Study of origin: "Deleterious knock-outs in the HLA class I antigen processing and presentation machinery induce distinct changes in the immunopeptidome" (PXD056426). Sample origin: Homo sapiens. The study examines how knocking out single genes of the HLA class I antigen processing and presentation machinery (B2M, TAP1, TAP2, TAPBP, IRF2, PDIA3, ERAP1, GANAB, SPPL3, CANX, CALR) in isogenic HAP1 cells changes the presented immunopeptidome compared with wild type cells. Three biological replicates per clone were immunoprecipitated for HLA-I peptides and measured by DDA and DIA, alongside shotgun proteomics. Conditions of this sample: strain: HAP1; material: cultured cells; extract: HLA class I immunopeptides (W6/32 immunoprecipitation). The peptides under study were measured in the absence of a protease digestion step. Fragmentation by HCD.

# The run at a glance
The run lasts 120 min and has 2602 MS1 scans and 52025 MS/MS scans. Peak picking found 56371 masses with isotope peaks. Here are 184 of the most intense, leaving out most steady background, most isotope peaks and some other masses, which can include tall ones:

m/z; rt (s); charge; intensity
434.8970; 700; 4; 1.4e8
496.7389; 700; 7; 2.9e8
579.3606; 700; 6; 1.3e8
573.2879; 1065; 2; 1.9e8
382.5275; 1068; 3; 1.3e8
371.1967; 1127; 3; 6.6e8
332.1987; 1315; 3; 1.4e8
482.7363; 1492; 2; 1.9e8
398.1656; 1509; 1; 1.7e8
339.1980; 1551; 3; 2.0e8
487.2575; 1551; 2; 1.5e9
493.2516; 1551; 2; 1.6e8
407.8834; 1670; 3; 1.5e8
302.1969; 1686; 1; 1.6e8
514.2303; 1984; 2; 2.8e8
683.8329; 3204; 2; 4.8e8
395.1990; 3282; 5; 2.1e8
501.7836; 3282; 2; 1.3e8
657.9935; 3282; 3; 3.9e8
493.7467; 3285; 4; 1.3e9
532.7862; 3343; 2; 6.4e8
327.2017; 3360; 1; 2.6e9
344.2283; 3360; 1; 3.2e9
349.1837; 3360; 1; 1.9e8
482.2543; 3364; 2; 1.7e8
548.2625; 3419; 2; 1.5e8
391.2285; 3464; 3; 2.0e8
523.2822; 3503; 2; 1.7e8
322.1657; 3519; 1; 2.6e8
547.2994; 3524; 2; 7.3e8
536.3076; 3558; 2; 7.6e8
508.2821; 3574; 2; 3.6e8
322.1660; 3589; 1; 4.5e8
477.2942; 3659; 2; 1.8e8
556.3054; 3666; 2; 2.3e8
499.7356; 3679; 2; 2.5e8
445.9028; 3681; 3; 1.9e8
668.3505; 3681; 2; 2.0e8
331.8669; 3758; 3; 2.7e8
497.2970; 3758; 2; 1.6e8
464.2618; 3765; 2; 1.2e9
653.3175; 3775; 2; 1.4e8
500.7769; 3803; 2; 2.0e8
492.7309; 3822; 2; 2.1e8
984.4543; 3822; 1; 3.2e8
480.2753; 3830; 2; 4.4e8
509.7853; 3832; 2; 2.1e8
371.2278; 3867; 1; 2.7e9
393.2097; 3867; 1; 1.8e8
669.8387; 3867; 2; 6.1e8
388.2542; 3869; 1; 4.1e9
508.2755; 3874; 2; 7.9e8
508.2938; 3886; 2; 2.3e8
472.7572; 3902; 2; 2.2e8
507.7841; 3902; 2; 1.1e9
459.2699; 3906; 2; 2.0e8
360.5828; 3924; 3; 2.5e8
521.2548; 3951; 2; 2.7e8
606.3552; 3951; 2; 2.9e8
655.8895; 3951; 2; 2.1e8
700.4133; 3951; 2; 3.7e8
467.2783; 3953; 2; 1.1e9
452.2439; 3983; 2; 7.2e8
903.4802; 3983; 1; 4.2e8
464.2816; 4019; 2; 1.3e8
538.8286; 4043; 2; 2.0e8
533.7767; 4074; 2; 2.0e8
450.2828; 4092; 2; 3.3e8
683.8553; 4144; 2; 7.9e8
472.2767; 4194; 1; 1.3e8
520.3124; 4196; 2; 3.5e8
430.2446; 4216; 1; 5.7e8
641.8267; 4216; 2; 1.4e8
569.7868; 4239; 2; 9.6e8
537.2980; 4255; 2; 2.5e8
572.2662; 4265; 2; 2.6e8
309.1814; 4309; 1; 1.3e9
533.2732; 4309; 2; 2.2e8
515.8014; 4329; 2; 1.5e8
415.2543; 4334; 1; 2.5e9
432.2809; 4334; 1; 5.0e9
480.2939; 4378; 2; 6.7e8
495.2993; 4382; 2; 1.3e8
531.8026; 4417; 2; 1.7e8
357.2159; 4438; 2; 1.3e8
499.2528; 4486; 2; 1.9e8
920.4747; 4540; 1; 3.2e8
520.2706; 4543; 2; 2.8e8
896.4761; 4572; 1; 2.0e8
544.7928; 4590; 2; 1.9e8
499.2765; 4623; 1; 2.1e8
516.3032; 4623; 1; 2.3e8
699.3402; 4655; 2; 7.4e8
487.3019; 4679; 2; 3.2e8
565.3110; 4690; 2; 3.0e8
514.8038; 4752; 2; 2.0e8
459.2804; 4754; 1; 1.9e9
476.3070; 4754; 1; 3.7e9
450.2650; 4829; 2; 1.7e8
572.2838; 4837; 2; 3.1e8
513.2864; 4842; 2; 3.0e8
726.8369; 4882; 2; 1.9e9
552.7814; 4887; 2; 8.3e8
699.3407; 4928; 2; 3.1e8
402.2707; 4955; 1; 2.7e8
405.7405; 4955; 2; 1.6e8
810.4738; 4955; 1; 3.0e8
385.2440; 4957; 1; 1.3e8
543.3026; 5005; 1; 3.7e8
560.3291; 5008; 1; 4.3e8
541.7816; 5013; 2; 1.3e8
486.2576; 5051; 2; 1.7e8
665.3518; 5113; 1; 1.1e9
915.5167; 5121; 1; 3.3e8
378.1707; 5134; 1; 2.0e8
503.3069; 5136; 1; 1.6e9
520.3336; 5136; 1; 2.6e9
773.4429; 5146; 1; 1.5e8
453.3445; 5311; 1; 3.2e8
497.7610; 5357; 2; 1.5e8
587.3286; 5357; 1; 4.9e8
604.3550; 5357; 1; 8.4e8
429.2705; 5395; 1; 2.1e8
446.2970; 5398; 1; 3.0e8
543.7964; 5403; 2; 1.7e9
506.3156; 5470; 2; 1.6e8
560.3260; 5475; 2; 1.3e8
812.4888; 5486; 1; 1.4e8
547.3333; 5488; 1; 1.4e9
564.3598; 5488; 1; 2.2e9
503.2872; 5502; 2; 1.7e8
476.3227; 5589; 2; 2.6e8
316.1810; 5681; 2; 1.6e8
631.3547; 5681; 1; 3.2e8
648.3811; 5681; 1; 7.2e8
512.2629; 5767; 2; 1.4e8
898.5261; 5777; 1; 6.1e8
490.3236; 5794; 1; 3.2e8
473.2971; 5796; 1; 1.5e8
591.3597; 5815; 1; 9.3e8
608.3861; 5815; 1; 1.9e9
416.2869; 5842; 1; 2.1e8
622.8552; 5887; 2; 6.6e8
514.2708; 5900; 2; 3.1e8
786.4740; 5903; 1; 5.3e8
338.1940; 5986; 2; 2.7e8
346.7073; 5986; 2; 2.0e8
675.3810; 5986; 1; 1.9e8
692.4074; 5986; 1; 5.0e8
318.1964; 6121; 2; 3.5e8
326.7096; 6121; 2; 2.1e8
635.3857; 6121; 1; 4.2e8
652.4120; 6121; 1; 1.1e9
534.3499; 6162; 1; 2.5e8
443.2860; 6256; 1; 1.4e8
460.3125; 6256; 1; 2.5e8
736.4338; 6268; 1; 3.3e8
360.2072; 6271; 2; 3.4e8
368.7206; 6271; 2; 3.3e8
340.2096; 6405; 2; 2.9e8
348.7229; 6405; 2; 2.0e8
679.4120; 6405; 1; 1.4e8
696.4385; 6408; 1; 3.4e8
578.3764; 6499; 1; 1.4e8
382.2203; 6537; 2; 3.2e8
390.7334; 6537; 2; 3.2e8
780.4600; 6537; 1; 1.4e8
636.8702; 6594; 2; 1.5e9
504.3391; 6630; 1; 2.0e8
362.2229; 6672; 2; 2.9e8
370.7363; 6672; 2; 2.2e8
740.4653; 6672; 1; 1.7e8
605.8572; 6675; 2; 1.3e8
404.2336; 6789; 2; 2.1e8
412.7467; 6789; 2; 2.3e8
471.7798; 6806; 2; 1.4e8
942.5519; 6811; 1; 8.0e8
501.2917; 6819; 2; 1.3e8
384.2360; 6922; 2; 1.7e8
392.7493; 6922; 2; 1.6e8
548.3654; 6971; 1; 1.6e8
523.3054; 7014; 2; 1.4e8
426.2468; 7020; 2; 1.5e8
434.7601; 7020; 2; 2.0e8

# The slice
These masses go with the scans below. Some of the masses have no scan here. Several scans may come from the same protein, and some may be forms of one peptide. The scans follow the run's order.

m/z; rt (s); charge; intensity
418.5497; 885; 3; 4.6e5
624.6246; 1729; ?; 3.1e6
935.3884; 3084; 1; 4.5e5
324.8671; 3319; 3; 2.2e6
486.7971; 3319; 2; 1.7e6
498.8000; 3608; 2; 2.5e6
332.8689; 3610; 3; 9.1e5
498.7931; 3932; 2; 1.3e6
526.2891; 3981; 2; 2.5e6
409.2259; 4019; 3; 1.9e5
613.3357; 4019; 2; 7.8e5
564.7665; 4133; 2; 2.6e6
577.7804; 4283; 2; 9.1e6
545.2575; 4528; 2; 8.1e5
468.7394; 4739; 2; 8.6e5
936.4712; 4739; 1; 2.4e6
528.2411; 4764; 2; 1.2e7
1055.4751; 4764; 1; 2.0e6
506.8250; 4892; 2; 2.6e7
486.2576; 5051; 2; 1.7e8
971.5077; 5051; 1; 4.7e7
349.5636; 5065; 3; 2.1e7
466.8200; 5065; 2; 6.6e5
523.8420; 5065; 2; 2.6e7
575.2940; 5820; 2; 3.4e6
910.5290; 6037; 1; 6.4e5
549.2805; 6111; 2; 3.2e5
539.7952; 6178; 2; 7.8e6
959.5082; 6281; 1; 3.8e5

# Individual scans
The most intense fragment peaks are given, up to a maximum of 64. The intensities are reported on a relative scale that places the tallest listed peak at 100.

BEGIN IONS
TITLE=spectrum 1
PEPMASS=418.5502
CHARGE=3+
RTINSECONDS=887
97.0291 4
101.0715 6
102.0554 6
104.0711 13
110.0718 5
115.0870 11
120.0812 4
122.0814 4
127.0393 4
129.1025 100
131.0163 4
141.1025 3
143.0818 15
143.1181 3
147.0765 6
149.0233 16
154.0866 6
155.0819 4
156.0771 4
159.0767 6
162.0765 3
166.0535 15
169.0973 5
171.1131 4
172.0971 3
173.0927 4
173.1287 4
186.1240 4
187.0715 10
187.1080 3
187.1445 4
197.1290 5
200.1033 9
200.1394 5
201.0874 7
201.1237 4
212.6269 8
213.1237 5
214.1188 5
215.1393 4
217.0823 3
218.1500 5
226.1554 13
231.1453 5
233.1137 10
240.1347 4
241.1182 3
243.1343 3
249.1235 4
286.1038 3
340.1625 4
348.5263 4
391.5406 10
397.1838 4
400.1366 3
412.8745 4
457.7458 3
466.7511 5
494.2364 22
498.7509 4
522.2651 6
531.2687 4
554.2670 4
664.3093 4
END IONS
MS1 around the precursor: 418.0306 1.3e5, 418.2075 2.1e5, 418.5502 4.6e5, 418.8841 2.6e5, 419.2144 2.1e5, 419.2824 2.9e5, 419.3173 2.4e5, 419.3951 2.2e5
Hits: {"KEFGKNREVM[Oxidation]": "highly likely, 85%", "anything else": "less likely, 15%"}
What each peak is: imm E (102.0554); imm F (120.0812); y1 (166.0535); y2-CH4SO (201.1237); b2-H2O (240.1347); b2-NH3 (241.1182); precursor-NH3+++ (412.8745); y8-CH4SO++ (466.7511); y8++ (498.7509); y9-H2O++ (554.2670); y5 (664.3093)

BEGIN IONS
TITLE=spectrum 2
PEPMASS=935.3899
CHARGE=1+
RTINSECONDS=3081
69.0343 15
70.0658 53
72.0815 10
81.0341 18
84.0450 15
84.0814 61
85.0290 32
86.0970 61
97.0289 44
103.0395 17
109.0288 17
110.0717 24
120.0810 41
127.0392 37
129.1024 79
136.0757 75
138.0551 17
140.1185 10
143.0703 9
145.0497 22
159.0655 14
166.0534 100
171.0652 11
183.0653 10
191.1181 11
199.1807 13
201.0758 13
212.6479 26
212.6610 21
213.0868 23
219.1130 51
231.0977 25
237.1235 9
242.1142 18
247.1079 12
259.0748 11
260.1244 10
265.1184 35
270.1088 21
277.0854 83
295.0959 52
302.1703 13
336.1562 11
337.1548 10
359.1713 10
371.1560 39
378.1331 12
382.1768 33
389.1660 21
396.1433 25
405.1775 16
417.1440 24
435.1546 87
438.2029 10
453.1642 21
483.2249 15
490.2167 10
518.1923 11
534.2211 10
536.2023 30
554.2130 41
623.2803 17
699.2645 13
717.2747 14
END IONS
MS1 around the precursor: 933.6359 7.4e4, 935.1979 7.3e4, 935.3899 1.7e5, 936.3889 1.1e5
Hits: {"FAYTGTEM[Oxidation]": "almost certain, 99%"}
What each peak is: imm E-H2O (84.0450); imm F (120.0810); imm Y (136.0757); y1 (166.0534); a2 (191.1181); b2 (219.1130); y2-CH4SO (231.0977); internal TGT-H2O (242.1142); internal TGT (260.1244); y2-H2O (277.0854); y2 (295.0959); internal AYT (336.1562); y3-H2O (378.1331); b3 (382.1768); y4-CH4SO (389.1660); y3 (396.1433); y4-H2O (435.1546); y4 (453.1642); b4 (483.2249); y5-CH4SO (490.2167); y5-H2O (536.2023); y5 (554.2130); b6-H2O (623.2803); y6-H2O (699.2645); y6 (717.2747)

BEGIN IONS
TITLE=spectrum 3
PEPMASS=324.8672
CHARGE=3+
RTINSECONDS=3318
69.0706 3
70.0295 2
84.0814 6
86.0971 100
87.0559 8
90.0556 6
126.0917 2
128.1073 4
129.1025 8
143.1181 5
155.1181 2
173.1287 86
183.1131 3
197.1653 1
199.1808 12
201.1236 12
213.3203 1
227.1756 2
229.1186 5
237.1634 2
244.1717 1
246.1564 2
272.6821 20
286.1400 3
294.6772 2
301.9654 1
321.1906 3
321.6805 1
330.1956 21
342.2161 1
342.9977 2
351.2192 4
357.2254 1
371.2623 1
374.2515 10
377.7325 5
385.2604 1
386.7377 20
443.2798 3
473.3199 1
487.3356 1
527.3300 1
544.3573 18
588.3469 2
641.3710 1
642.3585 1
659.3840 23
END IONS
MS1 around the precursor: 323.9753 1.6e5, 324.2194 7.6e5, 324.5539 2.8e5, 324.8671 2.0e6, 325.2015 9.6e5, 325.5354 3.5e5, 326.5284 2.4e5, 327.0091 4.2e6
Hits: {"SLIDGIKRA": "almost certain, 99%"}
What each peak is: imm K-NH3 (84.0814); imm L/I (86.0971); y1 (90.0556); a2 (173.1287); b2-H2O (183.1131); internal LI-CO (199.1808); b2 (201.1236); internal LI (227.1756); internal ID (229.1186); y4++ (244.1717); y2 (246.1564); y5++ (272.6821); internal IDG (286.1400); y6-H2O++ (321.1906); y6-NH3++ (321.6805); y6++ (330.1956); y3-NH3 (357.2254); y3 (374.2515); y7-H2O++ (377.7325); y7++ (386.7377); y8++ (443.2798); y4 (487.3356); y5-NH3 (527.3300); y5 (544.3573); y6-H2O (641.3710); y6-NH3 (642.3585); y6 (659.3840)

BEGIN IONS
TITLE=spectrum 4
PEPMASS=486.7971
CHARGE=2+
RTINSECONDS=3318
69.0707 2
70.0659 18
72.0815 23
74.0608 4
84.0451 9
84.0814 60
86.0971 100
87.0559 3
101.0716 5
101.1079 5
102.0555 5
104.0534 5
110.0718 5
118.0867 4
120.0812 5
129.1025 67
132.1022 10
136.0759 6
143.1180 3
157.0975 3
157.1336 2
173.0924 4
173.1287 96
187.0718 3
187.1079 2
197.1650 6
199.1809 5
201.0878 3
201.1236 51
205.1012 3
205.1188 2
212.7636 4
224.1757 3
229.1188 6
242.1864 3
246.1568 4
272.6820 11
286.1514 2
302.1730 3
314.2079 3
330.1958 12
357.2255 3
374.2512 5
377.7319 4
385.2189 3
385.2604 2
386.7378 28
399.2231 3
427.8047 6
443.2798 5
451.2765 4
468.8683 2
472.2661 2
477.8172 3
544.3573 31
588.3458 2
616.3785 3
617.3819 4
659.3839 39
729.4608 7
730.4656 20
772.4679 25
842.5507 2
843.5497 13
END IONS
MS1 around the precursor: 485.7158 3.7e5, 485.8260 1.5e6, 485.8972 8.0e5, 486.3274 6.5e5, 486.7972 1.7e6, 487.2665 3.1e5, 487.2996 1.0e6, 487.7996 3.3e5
The same neutral mass as scan 3, at another charge and at about the same time. Shared peaks include that scan's y2, y3, y5, y5++, y6, y6++, y7++ and y8++.
Hits: {"SLIDGIKRA": "almost certain, 99%"}
What each peak is: imm K-NH3 (84.0814); imm L/I (86.0971); imm K (101.1079); a2 (173.1287); b2 (201.1236); internal ID (229.1188); internal IK (242.1864); y2 (246.1568); y5++ (272.6820); b3 (314.2079); y6++ (330.1958); y3-NH3 (357.2255); y3 (374.2512); y7-H2O++ (377.7319); y7++ (386.7378); internal LIDG (399.2231); y8++ (443.2798); y5 (544.3573); y6 (659.3839); y7 (772.4679)

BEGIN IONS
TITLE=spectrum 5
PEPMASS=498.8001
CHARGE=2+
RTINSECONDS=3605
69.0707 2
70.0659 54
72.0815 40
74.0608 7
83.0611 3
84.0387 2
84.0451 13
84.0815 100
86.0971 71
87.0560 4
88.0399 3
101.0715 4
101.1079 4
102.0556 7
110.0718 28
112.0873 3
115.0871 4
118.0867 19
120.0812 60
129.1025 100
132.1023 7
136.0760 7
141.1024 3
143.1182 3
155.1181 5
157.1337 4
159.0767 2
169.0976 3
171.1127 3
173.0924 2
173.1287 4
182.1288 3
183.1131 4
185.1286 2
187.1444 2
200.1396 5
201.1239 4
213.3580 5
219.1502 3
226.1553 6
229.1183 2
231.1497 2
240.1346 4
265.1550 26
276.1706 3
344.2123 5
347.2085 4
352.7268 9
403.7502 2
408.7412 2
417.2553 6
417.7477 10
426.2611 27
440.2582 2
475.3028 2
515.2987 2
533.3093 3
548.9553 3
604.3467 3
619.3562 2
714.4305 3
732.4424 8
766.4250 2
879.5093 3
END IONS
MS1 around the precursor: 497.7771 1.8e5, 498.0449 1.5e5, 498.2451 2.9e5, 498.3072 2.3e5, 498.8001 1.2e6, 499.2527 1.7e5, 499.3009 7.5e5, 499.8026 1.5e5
Hits: {"KAFKGSIFV": "almost certain, 99%"}
What each peak is: imm V (72.0815); imm K-NH3 (84.0815); imm L/I (86.0971); a1 (101.1079); y1 (118.0867); imm F (120.0812); b2-H2O (182.1288); b2-NH3 (183.1131); b2 (200.1396); y2 (265.1550); b3 (347.2085); b8++ (440.2582); b4 (475.3028); b5-NH3 (515.2987); b6 (619.3562); b7-H2O (714.4305); b7 (732.4424); b8 (879.5093)

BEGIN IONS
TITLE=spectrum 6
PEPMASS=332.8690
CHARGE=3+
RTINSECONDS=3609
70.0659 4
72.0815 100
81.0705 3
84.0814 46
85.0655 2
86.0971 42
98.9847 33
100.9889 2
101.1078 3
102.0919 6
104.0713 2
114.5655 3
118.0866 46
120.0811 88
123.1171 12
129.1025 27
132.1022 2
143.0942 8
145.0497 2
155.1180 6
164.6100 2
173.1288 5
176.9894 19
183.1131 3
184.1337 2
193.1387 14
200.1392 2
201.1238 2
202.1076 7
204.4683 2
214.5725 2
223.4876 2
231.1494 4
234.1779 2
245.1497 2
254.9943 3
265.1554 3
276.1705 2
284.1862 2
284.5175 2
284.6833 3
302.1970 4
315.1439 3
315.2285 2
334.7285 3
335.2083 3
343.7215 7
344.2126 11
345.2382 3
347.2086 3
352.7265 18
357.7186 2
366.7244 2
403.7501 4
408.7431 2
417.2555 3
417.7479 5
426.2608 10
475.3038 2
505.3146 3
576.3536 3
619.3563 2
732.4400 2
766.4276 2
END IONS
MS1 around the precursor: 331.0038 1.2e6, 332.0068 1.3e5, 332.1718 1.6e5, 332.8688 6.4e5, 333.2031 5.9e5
The same neutral mass as scan 5, at another charge and at about the same time. Shared peaks include scan 5's b2, b3, b4, b6, b7, y1 and y2.
Hits: {"KAFKGSIFV": "almost certain, 99%"}
What each peak is: imm V (72.0815); imm K-NH3 (84.0814); imm L/I (86.0971); a1 (101.1078); y1 (118.0866); imm F (120.0811); internal SI-CO (173.1288); b2-NH3 (183.1131); b2 (200.1392); internal SI (201.1238); y2 (265.1554); internal FK (276.1705); b3 (347.2086); b7-H2O++ (357.7186); b7++ (366.7244); b4 (475.3038); b6 (619.3563); b7 (732.4400)

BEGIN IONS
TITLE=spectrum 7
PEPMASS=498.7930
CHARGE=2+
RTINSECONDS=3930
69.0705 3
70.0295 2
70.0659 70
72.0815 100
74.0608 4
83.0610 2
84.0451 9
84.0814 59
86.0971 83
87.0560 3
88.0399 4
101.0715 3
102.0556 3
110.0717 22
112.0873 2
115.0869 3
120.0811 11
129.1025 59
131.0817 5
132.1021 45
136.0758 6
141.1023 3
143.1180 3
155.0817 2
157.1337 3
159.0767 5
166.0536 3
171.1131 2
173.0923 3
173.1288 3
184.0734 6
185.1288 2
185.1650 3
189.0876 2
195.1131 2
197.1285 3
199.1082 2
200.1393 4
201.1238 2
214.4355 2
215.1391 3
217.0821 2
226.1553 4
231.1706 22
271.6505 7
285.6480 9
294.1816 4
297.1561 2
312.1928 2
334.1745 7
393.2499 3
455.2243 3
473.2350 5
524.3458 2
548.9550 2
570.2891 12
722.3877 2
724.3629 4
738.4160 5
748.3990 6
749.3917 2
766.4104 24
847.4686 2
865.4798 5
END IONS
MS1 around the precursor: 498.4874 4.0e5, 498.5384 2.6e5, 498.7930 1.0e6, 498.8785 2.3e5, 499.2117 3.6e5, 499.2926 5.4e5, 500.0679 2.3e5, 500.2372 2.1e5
Hits: {"KENTPPVVI": "almost certain, 99%"}
What each peak is: imm P (70.0659); imm V (72.0815); imm T (74.0608); imm E-H2O (84.0451); imm K-NH3 (84.0814); imm L/I (86.0971); imm N (87.0560); imm E (102.0556); y1 (132.1021); internal TP-CO (171.1131); internal PP (195.1131); internal PV (197.1285); internal TP (199.1082); y2 (231.1706); b5++ (285.6480); internal PPV (294.1816); b6++ (334.1745); internal PPVV (393.2499); b4-H2O (455.2243); b4 (473.2350); y5 (524.3458); b5 (570.2891); a7 (738.4160); b7-H2O (748.3990); b7 (766.4104); b8-H2O (847.4686); b8 (865.4798)

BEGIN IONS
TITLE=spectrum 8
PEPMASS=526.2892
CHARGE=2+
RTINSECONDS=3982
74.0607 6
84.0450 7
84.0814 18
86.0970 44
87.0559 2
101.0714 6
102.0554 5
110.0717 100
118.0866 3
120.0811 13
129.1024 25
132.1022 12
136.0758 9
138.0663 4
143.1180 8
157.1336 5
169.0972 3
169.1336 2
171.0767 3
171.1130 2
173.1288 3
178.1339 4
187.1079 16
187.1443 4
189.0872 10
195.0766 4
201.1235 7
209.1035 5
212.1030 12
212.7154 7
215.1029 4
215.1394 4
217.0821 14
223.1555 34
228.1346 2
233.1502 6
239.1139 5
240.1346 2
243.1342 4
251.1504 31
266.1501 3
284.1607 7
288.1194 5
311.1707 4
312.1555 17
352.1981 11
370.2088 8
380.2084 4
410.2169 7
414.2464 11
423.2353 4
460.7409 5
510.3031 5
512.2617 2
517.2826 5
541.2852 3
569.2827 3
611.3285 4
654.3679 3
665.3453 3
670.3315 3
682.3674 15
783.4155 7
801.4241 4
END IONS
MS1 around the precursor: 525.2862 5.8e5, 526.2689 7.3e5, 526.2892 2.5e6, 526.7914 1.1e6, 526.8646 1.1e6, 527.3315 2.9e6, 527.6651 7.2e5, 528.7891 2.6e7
Hits: {"HLFNVAHTL": "almost certain, 99%"}
What each peak is: imm T (74.0607); imm L/I (86.0970); imm N (87.0559); imm H (110.0717); imm F (120.0811); y1 (132.1022); internal VA-CO (143.1180); internal VA (171.1130); internal AH (209.1035); y2-H2O (215.1394); a2 (223.1555); y2 (233.1502); internal HT (239.1139); b2 (251.1504); y3-H2O (352.1981); y3 (370.2088); b3-H2O (380.2084); b7++ (410.2169); y4-H2O (423.2353); b8++ (460.7409); b4 (512.2617); precursor-H2O++ (517.2826); b5 (611.3285); a6 (654.3679); b6-NH3 (665.3453); b6 (682.3674); y7-H2O (783.4155); y7 (801.4241)

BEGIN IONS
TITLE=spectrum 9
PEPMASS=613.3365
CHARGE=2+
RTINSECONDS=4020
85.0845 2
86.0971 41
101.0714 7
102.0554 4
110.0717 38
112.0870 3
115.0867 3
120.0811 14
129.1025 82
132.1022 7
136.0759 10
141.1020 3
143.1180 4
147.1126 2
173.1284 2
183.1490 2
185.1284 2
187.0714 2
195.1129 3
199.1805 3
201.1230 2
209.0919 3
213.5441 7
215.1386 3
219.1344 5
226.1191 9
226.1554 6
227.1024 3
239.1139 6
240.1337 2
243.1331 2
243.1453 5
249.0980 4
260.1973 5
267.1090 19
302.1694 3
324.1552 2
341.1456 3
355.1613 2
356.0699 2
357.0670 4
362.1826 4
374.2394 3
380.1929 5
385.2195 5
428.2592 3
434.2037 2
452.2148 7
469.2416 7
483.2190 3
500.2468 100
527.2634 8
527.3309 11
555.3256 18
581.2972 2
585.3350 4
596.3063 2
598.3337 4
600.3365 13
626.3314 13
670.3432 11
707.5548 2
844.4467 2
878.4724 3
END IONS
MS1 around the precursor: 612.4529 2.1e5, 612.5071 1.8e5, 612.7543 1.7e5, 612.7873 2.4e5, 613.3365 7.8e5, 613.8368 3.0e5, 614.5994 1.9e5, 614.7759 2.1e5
Hits: {"HELFVPENKL": "almost certain, 99%"}
What each peak is: imm L/I (86.0971); imm E (102.0554); imm H (110.0717); imm F (120.0811); y1 (132.1022); a2 (239.1139); b2-H2O (249.0980); y2 (260.1973); b2 (267.1090); internal PEN (341.1456); b3-H2O (362.1826); y3 (374.2394); b3 (380.1929); internal PENK (469.2416); b4 (527.2634); a5 (598.3337); y5 (600.3365); b5 (626.3314)
Probable co-eluting peptide: REVGIPPEQSL, 2+, precursor 612.83. Ions: y2 (219.1344); b3 (385.2195); b5 (555.3256); y6 (670.3432); b8 (878.4724)

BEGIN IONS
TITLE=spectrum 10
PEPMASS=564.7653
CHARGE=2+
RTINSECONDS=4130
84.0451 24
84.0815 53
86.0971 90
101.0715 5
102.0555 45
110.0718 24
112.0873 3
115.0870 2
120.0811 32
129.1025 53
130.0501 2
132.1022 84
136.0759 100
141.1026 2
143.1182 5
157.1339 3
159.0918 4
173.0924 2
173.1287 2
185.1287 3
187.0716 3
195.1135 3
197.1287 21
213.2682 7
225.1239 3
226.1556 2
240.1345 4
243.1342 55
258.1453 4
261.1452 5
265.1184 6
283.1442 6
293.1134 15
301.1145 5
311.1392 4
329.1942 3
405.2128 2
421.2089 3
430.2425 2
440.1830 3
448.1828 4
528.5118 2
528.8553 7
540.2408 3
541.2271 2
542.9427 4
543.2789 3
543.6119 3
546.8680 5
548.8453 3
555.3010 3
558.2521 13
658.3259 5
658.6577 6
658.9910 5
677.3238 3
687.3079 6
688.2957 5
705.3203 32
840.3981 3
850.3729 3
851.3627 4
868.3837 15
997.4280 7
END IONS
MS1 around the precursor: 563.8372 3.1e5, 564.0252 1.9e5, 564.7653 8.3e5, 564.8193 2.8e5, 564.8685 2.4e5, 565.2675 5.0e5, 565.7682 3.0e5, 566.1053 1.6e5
Hits: {"KENGEFYEL": "almost certain, 99%"}
What each peak is: imm E-H2O (84.0451); imm K-NH3 (84.0815); imm L/I (86.0971); imm E (102.0555); imm F (120.0811); y1 (132.1022); imm Y (136.0759); internal GE (187.0716); b2-H2O (240.1345); y2-H2O (243.1342); b2 (258.1453); y2 (261.1452); internal YE-CO (265.1184); internal FY-CO (283.1442); internal YE (293.1134); internal ENG (301.1145); internal FY (311.1392); internal EFY (440.1830); internal NGEF (448.1828); b5-H2O (540.2408); b5-NH3 (541.2271); b5 (558.2521); a6 (677.3238); b6-H2O (687.3079); b6-NH3 (688.2957); b6 (705.3203); b7-H2O (850.3729); b7-NH3 (851.3627); b7 (868.3837); b8 (997.4280)

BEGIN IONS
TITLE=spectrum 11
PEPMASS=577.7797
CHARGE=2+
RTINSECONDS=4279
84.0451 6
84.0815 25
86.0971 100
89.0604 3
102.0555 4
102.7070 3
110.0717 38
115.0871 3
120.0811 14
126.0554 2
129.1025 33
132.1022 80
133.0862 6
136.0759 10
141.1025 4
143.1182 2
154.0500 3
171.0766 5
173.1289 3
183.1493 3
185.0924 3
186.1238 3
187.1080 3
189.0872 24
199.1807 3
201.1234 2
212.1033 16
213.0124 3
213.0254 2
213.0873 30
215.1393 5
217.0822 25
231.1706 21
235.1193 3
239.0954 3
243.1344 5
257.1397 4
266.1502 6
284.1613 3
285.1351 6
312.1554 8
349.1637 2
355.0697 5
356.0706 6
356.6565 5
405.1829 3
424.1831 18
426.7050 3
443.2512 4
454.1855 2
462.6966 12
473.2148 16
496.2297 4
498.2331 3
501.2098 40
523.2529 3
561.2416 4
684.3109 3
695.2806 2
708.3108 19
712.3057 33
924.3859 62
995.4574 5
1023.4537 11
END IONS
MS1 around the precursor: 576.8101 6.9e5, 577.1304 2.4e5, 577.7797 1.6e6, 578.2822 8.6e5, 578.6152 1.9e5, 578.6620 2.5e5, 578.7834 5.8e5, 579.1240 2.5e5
Hits: {"SEFHPNPDVL": "almost certain, 99%"}
What each peak is: imm E-H2O (84.0451); imm L/I (86.0971); imm E (102.0555); imm H (110.0717); imm F (120.0811); y1 (132.1022); internal PD-CO (185.0924); a2 (189.0872); internal PN (212.1033); internal PD (213.0873); b2 (217.0822); y2 (231.1706); internal HP (235.1193); internal FH-CO (257.1397); internal FH (285.1351); internal PDV (312.1554); internal HPN (349.1637); b6++ (356.6565); b7++ (405.1829); internal PNPD (424.1831); y4 (443.2512); b8-NH3++ (454.1855); b8++ (462.6966); a4 (473.2148); internal FHPN (496.2297); b4 (501.2098); internal PNPDV (523.2529); a6 (684.3109); b6-NH3 (695.2806); b6 (712.3057); b8 (924.3859); a9 (995.4574); b9 (1023.4537)

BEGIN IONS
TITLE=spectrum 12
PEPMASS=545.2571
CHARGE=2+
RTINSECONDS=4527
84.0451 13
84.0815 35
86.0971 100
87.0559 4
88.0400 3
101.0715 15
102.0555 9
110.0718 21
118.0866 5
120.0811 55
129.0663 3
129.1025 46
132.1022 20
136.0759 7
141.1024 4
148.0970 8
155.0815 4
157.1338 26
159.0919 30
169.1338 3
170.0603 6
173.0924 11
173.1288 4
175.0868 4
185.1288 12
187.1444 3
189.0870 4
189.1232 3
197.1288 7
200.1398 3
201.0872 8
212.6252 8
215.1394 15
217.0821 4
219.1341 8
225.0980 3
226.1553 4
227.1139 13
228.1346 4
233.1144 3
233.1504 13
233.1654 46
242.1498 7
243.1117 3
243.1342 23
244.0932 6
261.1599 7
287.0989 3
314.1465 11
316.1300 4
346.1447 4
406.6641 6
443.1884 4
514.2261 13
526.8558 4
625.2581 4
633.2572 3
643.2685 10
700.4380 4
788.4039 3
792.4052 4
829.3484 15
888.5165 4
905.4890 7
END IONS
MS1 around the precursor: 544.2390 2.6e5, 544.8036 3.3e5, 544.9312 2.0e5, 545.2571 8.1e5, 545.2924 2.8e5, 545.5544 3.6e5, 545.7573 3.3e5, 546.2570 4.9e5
Hits: {"FLWEAESHA": "almost certain, 99%"}
What each peak is: imm E-H2O (84.0451); imm L/I (86.0971); imm E (102.0555); imm H (110.0718); imm F (120.0811); imm W (159.0919); internal EA-CO (173.0924); internal ES-CO (189.0870); internal EA (201.0872); internal ES (217.0821); internal SH (225.0980); y2 (227.1139); a2 (233.1654); b2 (261.1599); y3 (314.1465); internal WE (316.1300); y4 (443.1884); y5 (514.2261); y6-H2O (625.2581); y6 (643.2685); y7 (829.3484)

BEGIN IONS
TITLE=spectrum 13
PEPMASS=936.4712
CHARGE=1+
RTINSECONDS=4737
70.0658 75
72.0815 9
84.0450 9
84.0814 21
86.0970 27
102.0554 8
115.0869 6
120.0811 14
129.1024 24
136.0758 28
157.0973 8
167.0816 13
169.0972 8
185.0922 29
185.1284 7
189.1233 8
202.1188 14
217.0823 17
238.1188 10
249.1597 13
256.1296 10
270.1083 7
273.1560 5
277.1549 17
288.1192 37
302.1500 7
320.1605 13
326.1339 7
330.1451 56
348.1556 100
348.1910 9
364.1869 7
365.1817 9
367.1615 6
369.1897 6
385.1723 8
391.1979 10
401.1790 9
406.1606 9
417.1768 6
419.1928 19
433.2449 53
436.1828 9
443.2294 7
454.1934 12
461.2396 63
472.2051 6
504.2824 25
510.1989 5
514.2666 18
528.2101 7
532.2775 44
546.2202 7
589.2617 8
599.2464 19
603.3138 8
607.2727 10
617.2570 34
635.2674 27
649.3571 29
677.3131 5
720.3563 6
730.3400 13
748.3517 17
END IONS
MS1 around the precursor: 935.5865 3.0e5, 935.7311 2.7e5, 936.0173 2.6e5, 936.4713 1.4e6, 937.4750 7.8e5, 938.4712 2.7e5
Hits: {"SEAPSYIAV": "almost certain, 99%"}
What each peak is: imm P (70.0658); imm V (72.0815); imm E-H2O (84.0450); imm L/I (86.0970); imm E (102.0554); imm Y (136.0758); y2 (189.1233); b2 (217.0823); internal APS-H2O (238.1188); internal APS (256.1296); b3 (288.1192); internal PSY-H2O (330.1451); internal PSY (348.1556); internal YIA (348.1910); internal SYI (364.1869); b4-H2O (367.1615); b4 (385.1723); internal APSY (419.1928); b5-H2O (454.1934); internal PSYI (461.2396); b5 (472.2051); internal PSYIA (532.2775); a6 (607.2727); b6-H2O (617.2570); b6 (635.2674); y6 (649.3571); a7 (720.3563); b7-H2O (730.3400); b7 (748.3517)

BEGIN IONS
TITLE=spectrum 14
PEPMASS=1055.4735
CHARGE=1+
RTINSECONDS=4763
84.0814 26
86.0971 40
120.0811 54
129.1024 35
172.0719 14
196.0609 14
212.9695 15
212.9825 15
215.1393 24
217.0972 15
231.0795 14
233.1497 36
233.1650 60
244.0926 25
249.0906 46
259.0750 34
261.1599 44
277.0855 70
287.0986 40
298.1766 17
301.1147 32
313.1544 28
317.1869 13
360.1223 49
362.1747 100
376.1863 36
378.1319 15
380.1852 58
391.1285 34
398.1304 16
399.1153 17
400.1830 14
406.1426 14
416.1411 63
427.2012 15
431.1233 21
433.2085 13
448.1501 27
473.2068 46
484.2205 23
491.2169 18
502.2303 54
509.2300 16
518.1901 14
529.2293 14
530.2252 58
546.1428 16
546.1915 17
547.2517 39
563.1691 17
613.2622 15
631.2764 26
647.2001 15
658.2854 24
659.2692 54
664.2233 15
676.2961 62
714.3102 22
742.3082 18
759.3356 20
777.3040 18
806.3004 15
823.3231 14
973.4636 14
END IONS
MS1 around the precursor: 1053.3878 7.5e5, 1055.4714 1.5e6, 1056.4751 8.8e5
Hits: {"FLDGNEM[Oxidation]TL": "almost certain, 99%"}
What each peak is: imm L/I (86.0971); imm F (120.0811); y2-H2O (215.1393); y2 (233.1497); a2 (233.1650); b2 (261.1599); internal DGN (287.0986); internal GNE (301.1147); internal EM[Oxidation]T-H2O (360.1223); y3-H2O (362.1747); b3 (376.1863); internal EM[Oxidation]T (378.1319); y3 (380.1852); internal NEM[Oxidation] (391.1285); internal LDGN (400.1830); internal DGNE (416.1411); b4 (433.2085); internal GNEM[Oxidation] (448.1501); y4-H2O (491.2169); y4 (509.2300); b5-NH3 (530.2252); b5 (547.2517); b6-H2O (658.2854); b6-NH3 (659.2692); b6 (676.2961); b7-CH4SO (759.3356); y7-H2O (777.3040); b7-NH3 (806.3004); b7 (823.3231)

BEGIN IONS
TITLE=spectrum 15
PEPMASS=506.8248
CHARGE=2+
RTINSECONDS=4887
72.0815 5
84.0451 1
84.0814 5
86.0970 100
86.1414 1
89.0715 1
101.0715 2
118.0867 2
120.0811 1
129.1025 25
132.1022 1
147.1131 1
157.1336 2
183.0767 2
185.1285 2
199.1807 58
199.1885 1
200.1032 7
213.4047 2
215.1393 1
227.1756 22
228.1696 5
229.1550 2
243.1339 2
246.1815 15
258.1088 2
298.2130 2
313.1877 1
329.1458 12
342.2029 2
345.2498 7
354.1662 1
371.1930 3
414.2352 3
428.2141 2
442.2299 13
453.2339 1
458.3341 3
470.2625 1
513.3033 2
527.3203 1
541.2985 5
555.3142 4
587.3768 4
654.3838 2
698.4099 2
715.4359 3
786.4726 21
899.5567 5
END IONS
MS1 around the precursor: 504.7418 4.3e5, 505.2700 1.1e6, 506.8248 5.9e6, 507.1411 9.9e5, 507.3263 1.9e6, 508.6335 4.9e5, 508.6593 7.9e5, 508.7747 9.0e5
Hits: {"LLAQISALAL": "highly likely, 85%", "anything else": "less likely, 15%"}
What each peak is: imm Q-NH3 (84.0451); imm L/I (86.0970); imm Q (101.0715); y1 (132.1022); y2-H2O (185.1285); a2 (199.1807); internal AQ (200.1032); b2 (227.1756); b3 (298.2130); internal LAQ (313.1877); y6 (587.3768); y7-NH3 (698.4099); y7 (715.4359); y8 (786.4726); y9 (899.5567)

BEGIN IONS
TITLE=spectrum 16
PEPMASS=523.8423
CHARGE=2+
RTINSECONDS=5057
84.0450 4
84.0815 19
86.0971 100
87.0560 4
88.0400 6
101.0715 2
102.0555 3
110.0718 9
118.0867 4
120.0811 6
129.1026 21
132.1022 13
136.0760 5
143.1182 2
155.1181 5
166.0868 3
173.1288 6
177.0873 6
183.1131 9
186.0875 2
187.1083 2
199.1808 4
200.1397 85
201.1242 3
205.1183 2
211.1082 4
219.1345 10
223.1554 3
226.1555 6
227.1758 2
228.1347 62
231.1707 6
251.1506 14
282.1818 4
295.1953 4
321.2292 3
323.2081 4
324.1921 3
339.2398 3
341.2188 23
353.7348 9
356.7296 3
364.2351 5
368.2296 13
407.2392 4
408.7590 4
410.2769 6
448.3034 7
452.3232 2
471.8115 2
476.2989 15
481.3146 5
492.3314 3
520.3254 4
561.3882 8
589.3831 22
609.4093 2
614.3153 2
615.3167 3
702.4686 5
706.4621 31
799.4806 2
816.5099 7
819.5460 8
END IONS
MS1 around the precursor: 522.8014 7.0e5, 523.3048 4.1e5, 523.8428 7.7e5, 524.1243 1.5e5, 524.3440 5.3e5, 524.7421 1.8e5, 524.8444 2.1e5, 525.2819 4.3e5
Hits: {"NLLPKLHIV": "almost certain, 99%"}
What each peak is: imm K-NH3 (84.0815); imm L/I (86.0971); a1 (87.0560); imm H (110.0718); y1 (118.0867); internal LL-CO (199.1808); a2 (200.1397); b2-NH3 (211.1082); internal LH-CO (223.1554); internal PK (226.1555); internal LL (227.1758); b2 (228.1347); y2 (231.1707); internal LH (251.1506); b3-H2O (323.2081); b3-NH3 (324.1921); internal LPK (339.2398); b3 (341.2188); y6++ (353.7348); internal LHI (364.2351); y3 (368.2296); b7++ (408.7590); y7++ (410.2769); internal LLPK (452.3232); internal PKLH (476.2989); y4 (481.3146); internal KLHI (492.3314); internal PKLHI (589.3831); y5 (609.4093); y6 (706.4621); b7-NH3 (799.4806); b7 (816.5099); y7 (819.5460)

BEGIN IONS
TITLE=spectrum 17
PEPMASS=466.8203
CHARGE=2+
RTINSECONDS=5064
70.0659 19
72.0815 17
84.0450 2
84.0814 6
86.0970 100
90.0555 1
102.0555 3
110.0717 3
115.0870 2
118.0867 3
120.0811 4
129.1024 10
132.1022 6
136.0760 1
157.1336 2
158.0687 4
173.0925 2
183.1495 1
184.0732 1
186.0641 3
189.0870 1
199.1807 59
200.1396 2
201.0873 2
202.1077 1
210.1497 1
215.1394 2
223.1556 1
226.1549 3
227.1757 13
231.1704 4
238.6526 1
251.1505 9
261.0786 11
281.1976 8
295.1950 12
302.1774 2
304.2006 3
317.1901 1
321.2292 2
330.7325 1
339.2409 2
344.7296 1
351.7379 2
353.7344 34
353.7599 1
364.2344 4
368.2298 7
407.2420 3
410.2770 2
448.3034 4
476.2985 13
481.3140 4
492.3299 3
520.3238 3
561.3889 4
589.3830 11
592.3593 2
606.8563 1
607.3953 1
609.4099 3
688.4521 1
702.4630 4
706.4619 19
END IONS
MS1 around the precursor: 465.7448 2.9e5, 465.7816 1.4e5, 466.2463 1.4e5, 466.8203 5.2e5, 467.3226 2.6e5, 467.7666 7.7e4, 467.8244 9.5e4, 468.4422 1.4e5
Against scan 16, the neutral mass is about 114.04 Da lighter. Shared peaks include that scan's y1, y2, y3, y4, y5, y6, y6++ and y7++. Shifted by that mass, divided by the ion's charge: that scan's b3 to 227.1757 (b2 here), b7 to 702.4630 (b6 here), b7++ to 351.7379 (b6++ here).
Hits: {"LLPKLHIV": "almost certain, 98%"}
What each peak is: imm P (70.0659); imm V (72.0815); imm K-NH3 (84.0814); imm L/I (86.0970); imm H (110.0717); y1 (118.0867); a2 (199.1807); internal LH-CO (223.1556); internal PK (226.1549); b2 (227.1757); y2 (231.1704); internal LH (251.1505); internal LPK (339.2409); b6++ (351.7379); y6++ (353.7344); internal LHI (364.2344); y3 (368.2298); y7++ (410.2770); internal PKLH (476.2985); y4 (481.3140); internal KLHI (492.3299); internal PKLHI (589.3830); y5 (609.4099); b6 (702.4630); y6 (706.4619)

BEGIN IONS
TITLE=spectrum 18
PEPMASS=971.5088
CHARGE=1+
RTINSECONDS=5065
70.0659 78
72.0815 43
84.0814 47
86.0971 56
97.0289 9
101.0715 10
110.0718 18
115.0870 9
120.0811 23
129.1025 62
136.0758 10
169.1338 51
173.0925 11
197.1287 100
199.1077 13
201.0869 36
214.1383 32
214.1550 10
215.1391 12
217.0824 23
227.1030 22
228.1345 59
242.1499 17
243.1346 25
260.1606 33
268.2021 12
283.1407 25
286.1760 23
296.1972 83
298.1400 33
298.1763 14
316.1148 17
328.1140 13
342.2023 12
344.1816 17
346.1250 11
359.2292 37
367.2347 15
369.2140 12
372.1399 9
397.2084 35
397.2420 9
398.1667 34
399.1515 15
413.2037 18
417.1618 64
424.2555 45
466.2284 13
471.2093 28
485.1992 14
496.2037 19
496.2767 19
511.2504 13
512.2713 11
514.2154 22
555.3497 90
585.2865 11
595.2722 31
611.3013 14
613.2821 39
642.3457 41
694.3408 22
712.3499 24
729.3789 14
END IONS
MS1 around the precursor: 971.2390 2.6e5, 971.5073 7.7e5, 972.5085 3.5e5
Hits: {"AEDTPVVQL": "almost certain, 99%"}
What each peak is: imm P (70.0659); imm V (72.0815); imm L/I (86.0971); imm Q (101.0715); a2 (173.0925); b2 (201.0869); y2-H2O (242.1499); y2 (260.1606); internal PVV (296.1972); internal TPV (298.1763); b3 (316.1148); internal EDT-H2O (328.1140); internal EDT (346.1250); y3 (359.2292); internal TPVV (397.2420); b4-H2O (399.1515); internal DTPV (413.2037); b4 (417.1618); internal PVVQ (424.2555); b5-H2O (496.2037); b5 (514.2154); y5 (555.3497); a6 (585.2865); b6-H2O (595.2722); b6 (613.2821); b7-H2O (694.3408); b7 (712.3499)

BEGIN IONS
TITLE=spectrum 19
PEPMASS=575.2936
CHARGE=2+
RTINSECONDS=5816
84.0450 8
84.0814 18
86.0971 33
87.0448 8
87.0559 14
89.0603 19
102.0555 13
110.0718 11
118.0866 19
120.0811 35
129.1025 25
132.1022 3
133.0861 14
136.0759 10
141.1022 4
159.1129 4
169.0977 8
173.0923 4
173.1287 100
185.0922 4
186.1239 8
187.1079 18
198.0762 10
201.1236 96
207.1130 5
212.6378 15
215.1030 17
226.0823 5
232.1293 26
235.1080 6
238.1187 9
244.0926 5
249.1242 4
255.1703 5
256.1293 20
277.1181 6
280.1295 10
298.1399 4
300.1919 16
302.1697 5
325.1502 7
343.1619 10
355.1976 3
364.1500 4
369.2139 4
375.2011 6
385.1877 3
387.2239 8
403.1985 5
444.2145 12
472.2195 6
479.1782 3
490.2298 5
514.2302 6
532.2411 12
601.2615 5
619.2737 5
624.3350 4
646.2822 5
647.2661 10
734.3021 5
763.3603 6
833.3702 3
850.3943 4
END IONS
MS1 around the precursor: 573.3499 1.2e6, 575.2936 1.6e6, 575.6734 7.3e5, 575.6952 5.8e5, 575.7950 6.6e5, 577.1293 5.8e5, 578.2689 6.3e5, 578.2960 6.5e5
Hits: {"SLVSPASFENV": "almost certain, 99%"}
What each peak is: imm E-H2O (84.0450); imm L/I (86.0971); imm N (87.0559); imm E (102.0555); y1 (118.0866); imm F (120.0811); internal PA-CO (141.1022); internal VS-CO (159.1129); internal PA (169.0977); a2 (173.1287); internal SP (185.0922); internal VS (187.1079); b2 (201.1236); internal SF-CO (207.1130); y2-NH3 (215.1030); internal EN-H2O (226.0823); y2 (232.1293); internal SF (235.1080); internal SPA-H2O (238.1187); internal EN (244.0926); internal FE-CO (249.1242); internal SPA (256.1293); internal FE (277.1181); b3 (300.1919); y3-H2O (343.1619); internal VSPA (355.1976); internal SFE (364.1500); b4-H2O (369.2139); b4 (387.2239); internal PASF (403.1985); y4-H2O (490.2298); internal PASFE (532.2411); b7-H2O (624.3350); internal PASFEN (646.2822); y7 (763.3603); y8-NH3 (833.3702); y8 (850.3943)

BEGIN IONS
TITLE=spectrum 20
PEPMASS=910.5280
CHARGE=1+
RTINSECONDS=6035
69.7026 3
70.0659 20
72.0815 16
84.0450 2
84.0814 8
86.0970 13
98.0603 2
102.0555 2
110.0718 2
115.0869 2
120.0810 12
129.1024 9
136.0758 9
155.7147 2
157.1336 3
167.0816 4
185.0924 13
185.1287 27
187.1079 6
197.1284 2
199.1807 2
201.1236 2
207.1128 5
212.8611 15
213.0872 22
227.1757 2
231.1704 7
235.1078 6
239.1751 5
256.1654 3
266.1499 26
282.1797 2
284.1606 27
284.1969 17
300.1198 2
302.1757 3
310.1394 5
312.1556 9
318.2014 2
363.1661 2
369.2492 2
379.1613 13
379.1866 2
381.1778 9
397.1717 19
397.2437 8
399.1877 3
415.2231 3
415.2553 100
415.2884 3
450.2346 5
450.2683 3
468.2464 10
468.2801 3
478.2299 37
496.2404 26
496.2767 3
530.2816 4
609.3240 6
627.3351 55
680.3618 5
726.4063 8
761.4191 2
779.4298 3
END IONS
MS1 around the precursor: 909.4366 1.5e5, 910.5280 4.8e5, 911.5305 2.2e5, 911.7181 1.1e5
Hits: {"IAVPDPSVL": "almost certain, 99%"}
What each peak is: imm P (70.0659); imm V (72.0815); imm L/I (86.0970); a2 (157.1336); internal PS-H2O (167.0816); internal PS (185.0924); b2 (185.1287); internal SV (187.1079); internal VP (197.1284); internal PD (213.0872); y2 (231.1704); internal PSV-H2O (266.1499); internal PSV (284.1606); b3 (284.1969); internal DPS (300.1198); internal PDP (310.1394); internal VPD (312.1556); y3 (318.2014); internal PDPS (397.1717); y4-H2O (397.2437); internal DPSV (399.1877); y4 (415.2553); a5 (468.2801); internal PDPSV (496.2404); b5 (496.2767); y5 (530.2816); y6-H2O (609.3240); y6 (627.3351); b7 (680.3618); y7 (726.4063); b8-H2O (761.4191); b8 (779.4298)

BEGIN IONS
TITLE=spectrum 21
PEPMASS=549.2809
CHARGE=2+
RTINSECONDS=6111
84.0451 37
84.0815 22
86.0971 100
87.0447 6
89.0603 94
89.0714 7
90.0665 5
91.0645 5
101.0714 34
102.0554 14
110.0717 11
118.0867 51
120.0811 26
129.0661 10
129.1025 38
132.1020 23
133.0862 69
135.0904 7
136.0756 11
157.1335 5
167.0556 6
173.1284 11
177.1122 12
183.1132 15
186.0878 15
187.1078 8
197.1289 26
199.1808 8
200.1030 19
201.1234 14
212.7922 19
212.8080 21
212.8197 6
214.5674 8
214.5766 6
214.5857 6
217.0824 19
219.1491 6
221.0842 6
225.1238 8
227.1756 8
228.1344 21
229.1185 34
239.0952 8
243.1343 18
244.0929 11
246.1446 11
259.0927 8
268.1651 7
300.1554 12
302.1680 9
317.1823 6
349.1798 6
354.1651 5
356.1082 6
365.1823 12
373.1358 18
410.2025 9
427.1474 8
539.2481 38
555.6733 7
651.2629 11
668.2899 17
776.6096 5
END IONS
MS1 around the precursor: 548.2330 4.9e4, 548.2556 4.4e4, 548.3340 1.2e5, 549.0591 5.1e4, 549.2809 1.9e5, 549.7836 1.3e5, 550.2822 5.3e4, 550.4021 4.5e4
Hits: {"[Gln->pyro-Glu]-QLANEEIAQV": "almost certain, 99%"}
What each peak is: a1 (84.0451); imm L/I (86.0971); imm Q (101.0714); imm E (102.0554); y1 (118.0867); a2 (197.1289); b2 (225.1238); y2-H2O (228.1344); y2-NH3 (229.1185); y2 (246.1446); a3 (268.1651); y3-NH3 (300.1554); y3 (317.1823); internal NEE (373.1358); b4 (410.2025); b5 (539.2481); b6-NH3 (651.2629); b6 (668.2899)

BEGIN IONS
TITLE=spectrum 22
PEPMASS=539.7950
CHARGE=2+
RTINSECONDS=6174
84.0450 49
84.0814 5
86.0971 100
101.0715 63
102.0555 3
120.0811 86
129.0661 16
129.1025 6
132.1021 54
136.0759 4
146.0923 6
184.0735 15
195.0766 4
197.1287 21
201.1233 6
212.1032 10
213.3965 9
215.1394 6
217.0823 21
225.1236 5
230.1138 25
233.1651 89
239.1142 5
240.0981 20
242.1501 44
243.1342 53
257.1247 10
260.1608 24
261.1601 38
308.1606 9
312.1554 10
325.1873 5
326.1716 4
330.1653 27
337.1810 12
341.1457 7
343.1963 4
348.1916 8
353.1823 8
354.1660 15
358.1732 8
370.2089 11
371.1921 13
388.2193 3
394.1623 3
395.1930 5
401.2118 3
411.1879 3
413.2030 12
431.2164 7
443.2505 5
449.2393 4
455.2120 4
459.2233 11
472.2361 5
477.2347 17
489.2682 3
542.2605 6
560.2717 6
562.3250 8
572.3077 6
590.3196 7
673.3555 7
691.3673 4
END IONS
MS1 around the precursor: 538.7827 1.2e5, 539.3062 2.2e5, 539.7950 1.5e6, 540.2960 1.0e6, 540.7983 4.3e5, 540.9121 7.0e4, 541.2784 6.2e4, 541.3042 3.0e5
Hits: {"FLSELTQQL": "almost certain, 99%"}
What each peak is: imm E-H2O (84.0450); imm L/I (86.0971); imm Q (101.0715); imm E (102.0555); imm F (120.0811); y1 (132.1021); internal LT-H2O (197.1287); internal LS (201.1233); internal TQ-H2O (212.1032); internal LT (215.1394); internal SE (217.0823); internal TQ (230.1138); a2 (233.1651); y2-H2O (242.1501); y2-NH3 (243.1342); internal QQ (257.1247); y2 (260.1608); b2 (261.1601); internal LSE-H2O (312.1554); internal LTQ-H2O (325.1873); internal LSE (330.1653); internal LTQ (343.1963); b3 (348.1916); internal TQQ (358.1732); y3-H2O (370.2089); y3-NH3 (371.1921); y3 (388.2193); internal SELT (431.2164); internal LSEL (443.2505); a4 (449.2393); b4-H2O (459.2233); y4-NH3 (472.2361); b4 (477.2347); y4 (489.2682); a5 (562.3250); b5-H2O (572.3077); b5 (590.3196); b6-H2O (673.3555); b6 (691.3673)

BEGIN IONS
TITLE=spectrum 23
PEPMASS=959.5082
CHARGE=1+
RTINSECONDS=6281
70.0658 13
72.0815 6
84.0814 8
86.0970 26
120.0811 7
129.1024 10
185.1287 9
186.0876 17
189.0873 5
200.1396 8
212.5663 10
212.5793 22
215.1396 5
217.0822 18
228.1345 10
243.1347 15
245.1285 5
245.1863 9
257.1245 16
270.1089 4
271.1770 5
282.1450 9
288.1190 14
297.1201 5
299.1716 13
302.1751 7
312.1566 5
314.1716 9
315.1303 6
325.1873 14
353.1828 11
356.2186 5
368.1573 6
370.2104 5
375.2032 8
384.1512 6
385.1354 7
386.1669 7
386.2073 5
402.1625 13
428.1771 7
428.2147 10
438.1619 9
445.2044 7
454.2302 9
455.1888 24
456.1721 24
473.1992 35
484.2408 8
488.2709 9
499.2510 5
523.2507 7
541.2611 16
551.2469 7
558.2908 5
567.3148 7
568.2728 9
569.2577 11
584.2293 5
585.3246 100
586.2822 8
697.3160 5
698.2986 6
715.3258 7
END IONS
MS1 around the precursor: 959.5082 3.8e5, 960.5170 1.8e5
Hits: {"SEANALELL": "almost certain, 99%"}
What each peak is: imm L/I (86.0970); a2 (189.0873); b2 (217.0822); y2 (245.1863); internal ANA (257.1245); b3 (288.1190); internal EAN-H2O (297.1201); internal NAL (299.1716); internal ALE (314.1716); internal EAN (315.1303); y3-H2O (356.2186); internal ANAL (370.2104); b4-H2O (384.1512); b4-NH3 (385.1354); internal EANA (386.1669); b4 (402.1625); internal NALE (428.2147); a5 (445.2044); b5-H2O (455.1888); b5-NH3 (456.1721); b5 (473.1992); a6 (558.2908); b6-H2O (568.2728); b6-NH3 (569.2577); b6 (586.2822); b7-H2O (697.3160); b7-NH3 (698.2986); b7 (715.3258)

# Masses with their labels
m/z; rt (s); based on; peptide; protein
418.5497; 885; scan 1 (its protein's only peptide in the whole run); KEFGKNREVM[Oxidation]; ATXN7 (rests on one peptide)
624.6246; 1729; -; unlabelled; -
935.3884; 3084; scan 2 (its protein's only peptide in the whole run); FAYTGTEM[Oxidation]; BRCC3 (rests on one peptide)
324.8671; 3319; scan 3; SLIDGIKRA; AHCY
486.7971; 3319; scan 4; SLIDGIKRA; AHCY
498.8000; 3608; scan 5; KAFKGSIFV; SSB
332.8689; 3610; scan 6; KAFKGSIFV; SSB
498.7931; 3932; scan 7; KENTPPVVI; RIF1
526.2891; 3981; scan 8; HLFNVAHTL; CAD
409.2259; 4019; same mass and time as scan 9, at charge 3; HELFVPENKL; PAPSS2
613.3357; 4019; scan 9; HELFVPENKL; PAPSS2
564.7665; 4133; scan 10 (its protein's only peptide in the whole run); KENGEFYEL; SIM2 (rests on one peptide)
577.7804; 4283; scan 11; SEFHPNPDVL; MFN1
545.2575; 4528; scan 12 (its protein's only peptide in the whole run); FLWEAESHA; STS (rests on one peptide)
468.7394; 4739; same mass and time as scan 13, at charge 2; SEAPSYIAV; SCML2
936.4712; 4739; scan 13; SEAPSYIAV; SCML2
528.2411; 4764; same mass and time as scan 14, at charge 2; FLDGNEM[Oxidation]TL; CLIC4
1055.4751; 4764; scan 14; FLDGNEM[Oxidation]TL; CLIC4
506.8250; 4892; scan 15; LLAQISALAL; RIF1
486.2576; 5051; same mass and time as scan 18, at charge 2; AEDTPVVQL; TACC3
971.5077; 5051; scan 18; AEDTPVVQL; TACC3
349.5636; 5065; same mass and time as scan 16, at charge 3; NLLPKLHIV; CLIC4 (or a close relative)
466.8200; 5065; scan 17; LLPKLHIV; CLIC4 (or a close relative)
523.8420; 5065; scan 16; NLLPKLHIV; CLIC4 (or a close relative)
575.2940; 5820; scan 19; SLVSPASFENV; RAC3 (or a close relative)
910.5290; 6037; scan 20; IAVPDPSVL; SCML2
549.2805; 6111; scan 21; [Gln->pyro-Glu]-QLANEEIAQV; TACC3
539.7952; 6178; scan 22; FLSELTQQL; MIF
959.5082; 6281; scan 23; SEANALELL; RIF1

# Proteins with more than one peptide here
- Scans 7, 15 and 23: 3 peptides of Telomere-associated protein RIF1 (RIF1, Q5UIP0). These scans cover residues 93-101, 1385-1393 and 2417-2426 of its 2472 residues.
- Scans 13 and 20: 2 peptides of Sex comb on midleg-like protein 2 (SCML2, Q9UQR0). These scans cover residues 606-620 of its 700 residues.
- Scans 14, 16 and 17: 3 peptides of Chloride intracellular channel protein 4 (CLIC4, Q9Y696). These scans cover residues 178-186 and 190-198 of its 253 residues. 2 of the peptides could also come from a close relative.
- Scans 18 and 21: 2 peptides of Transforming acidic coiled-coil-containing protein 3 (TACC3, Q9Y6A5). These scans cover residues 469-477 and 776-785 of its 838 residues.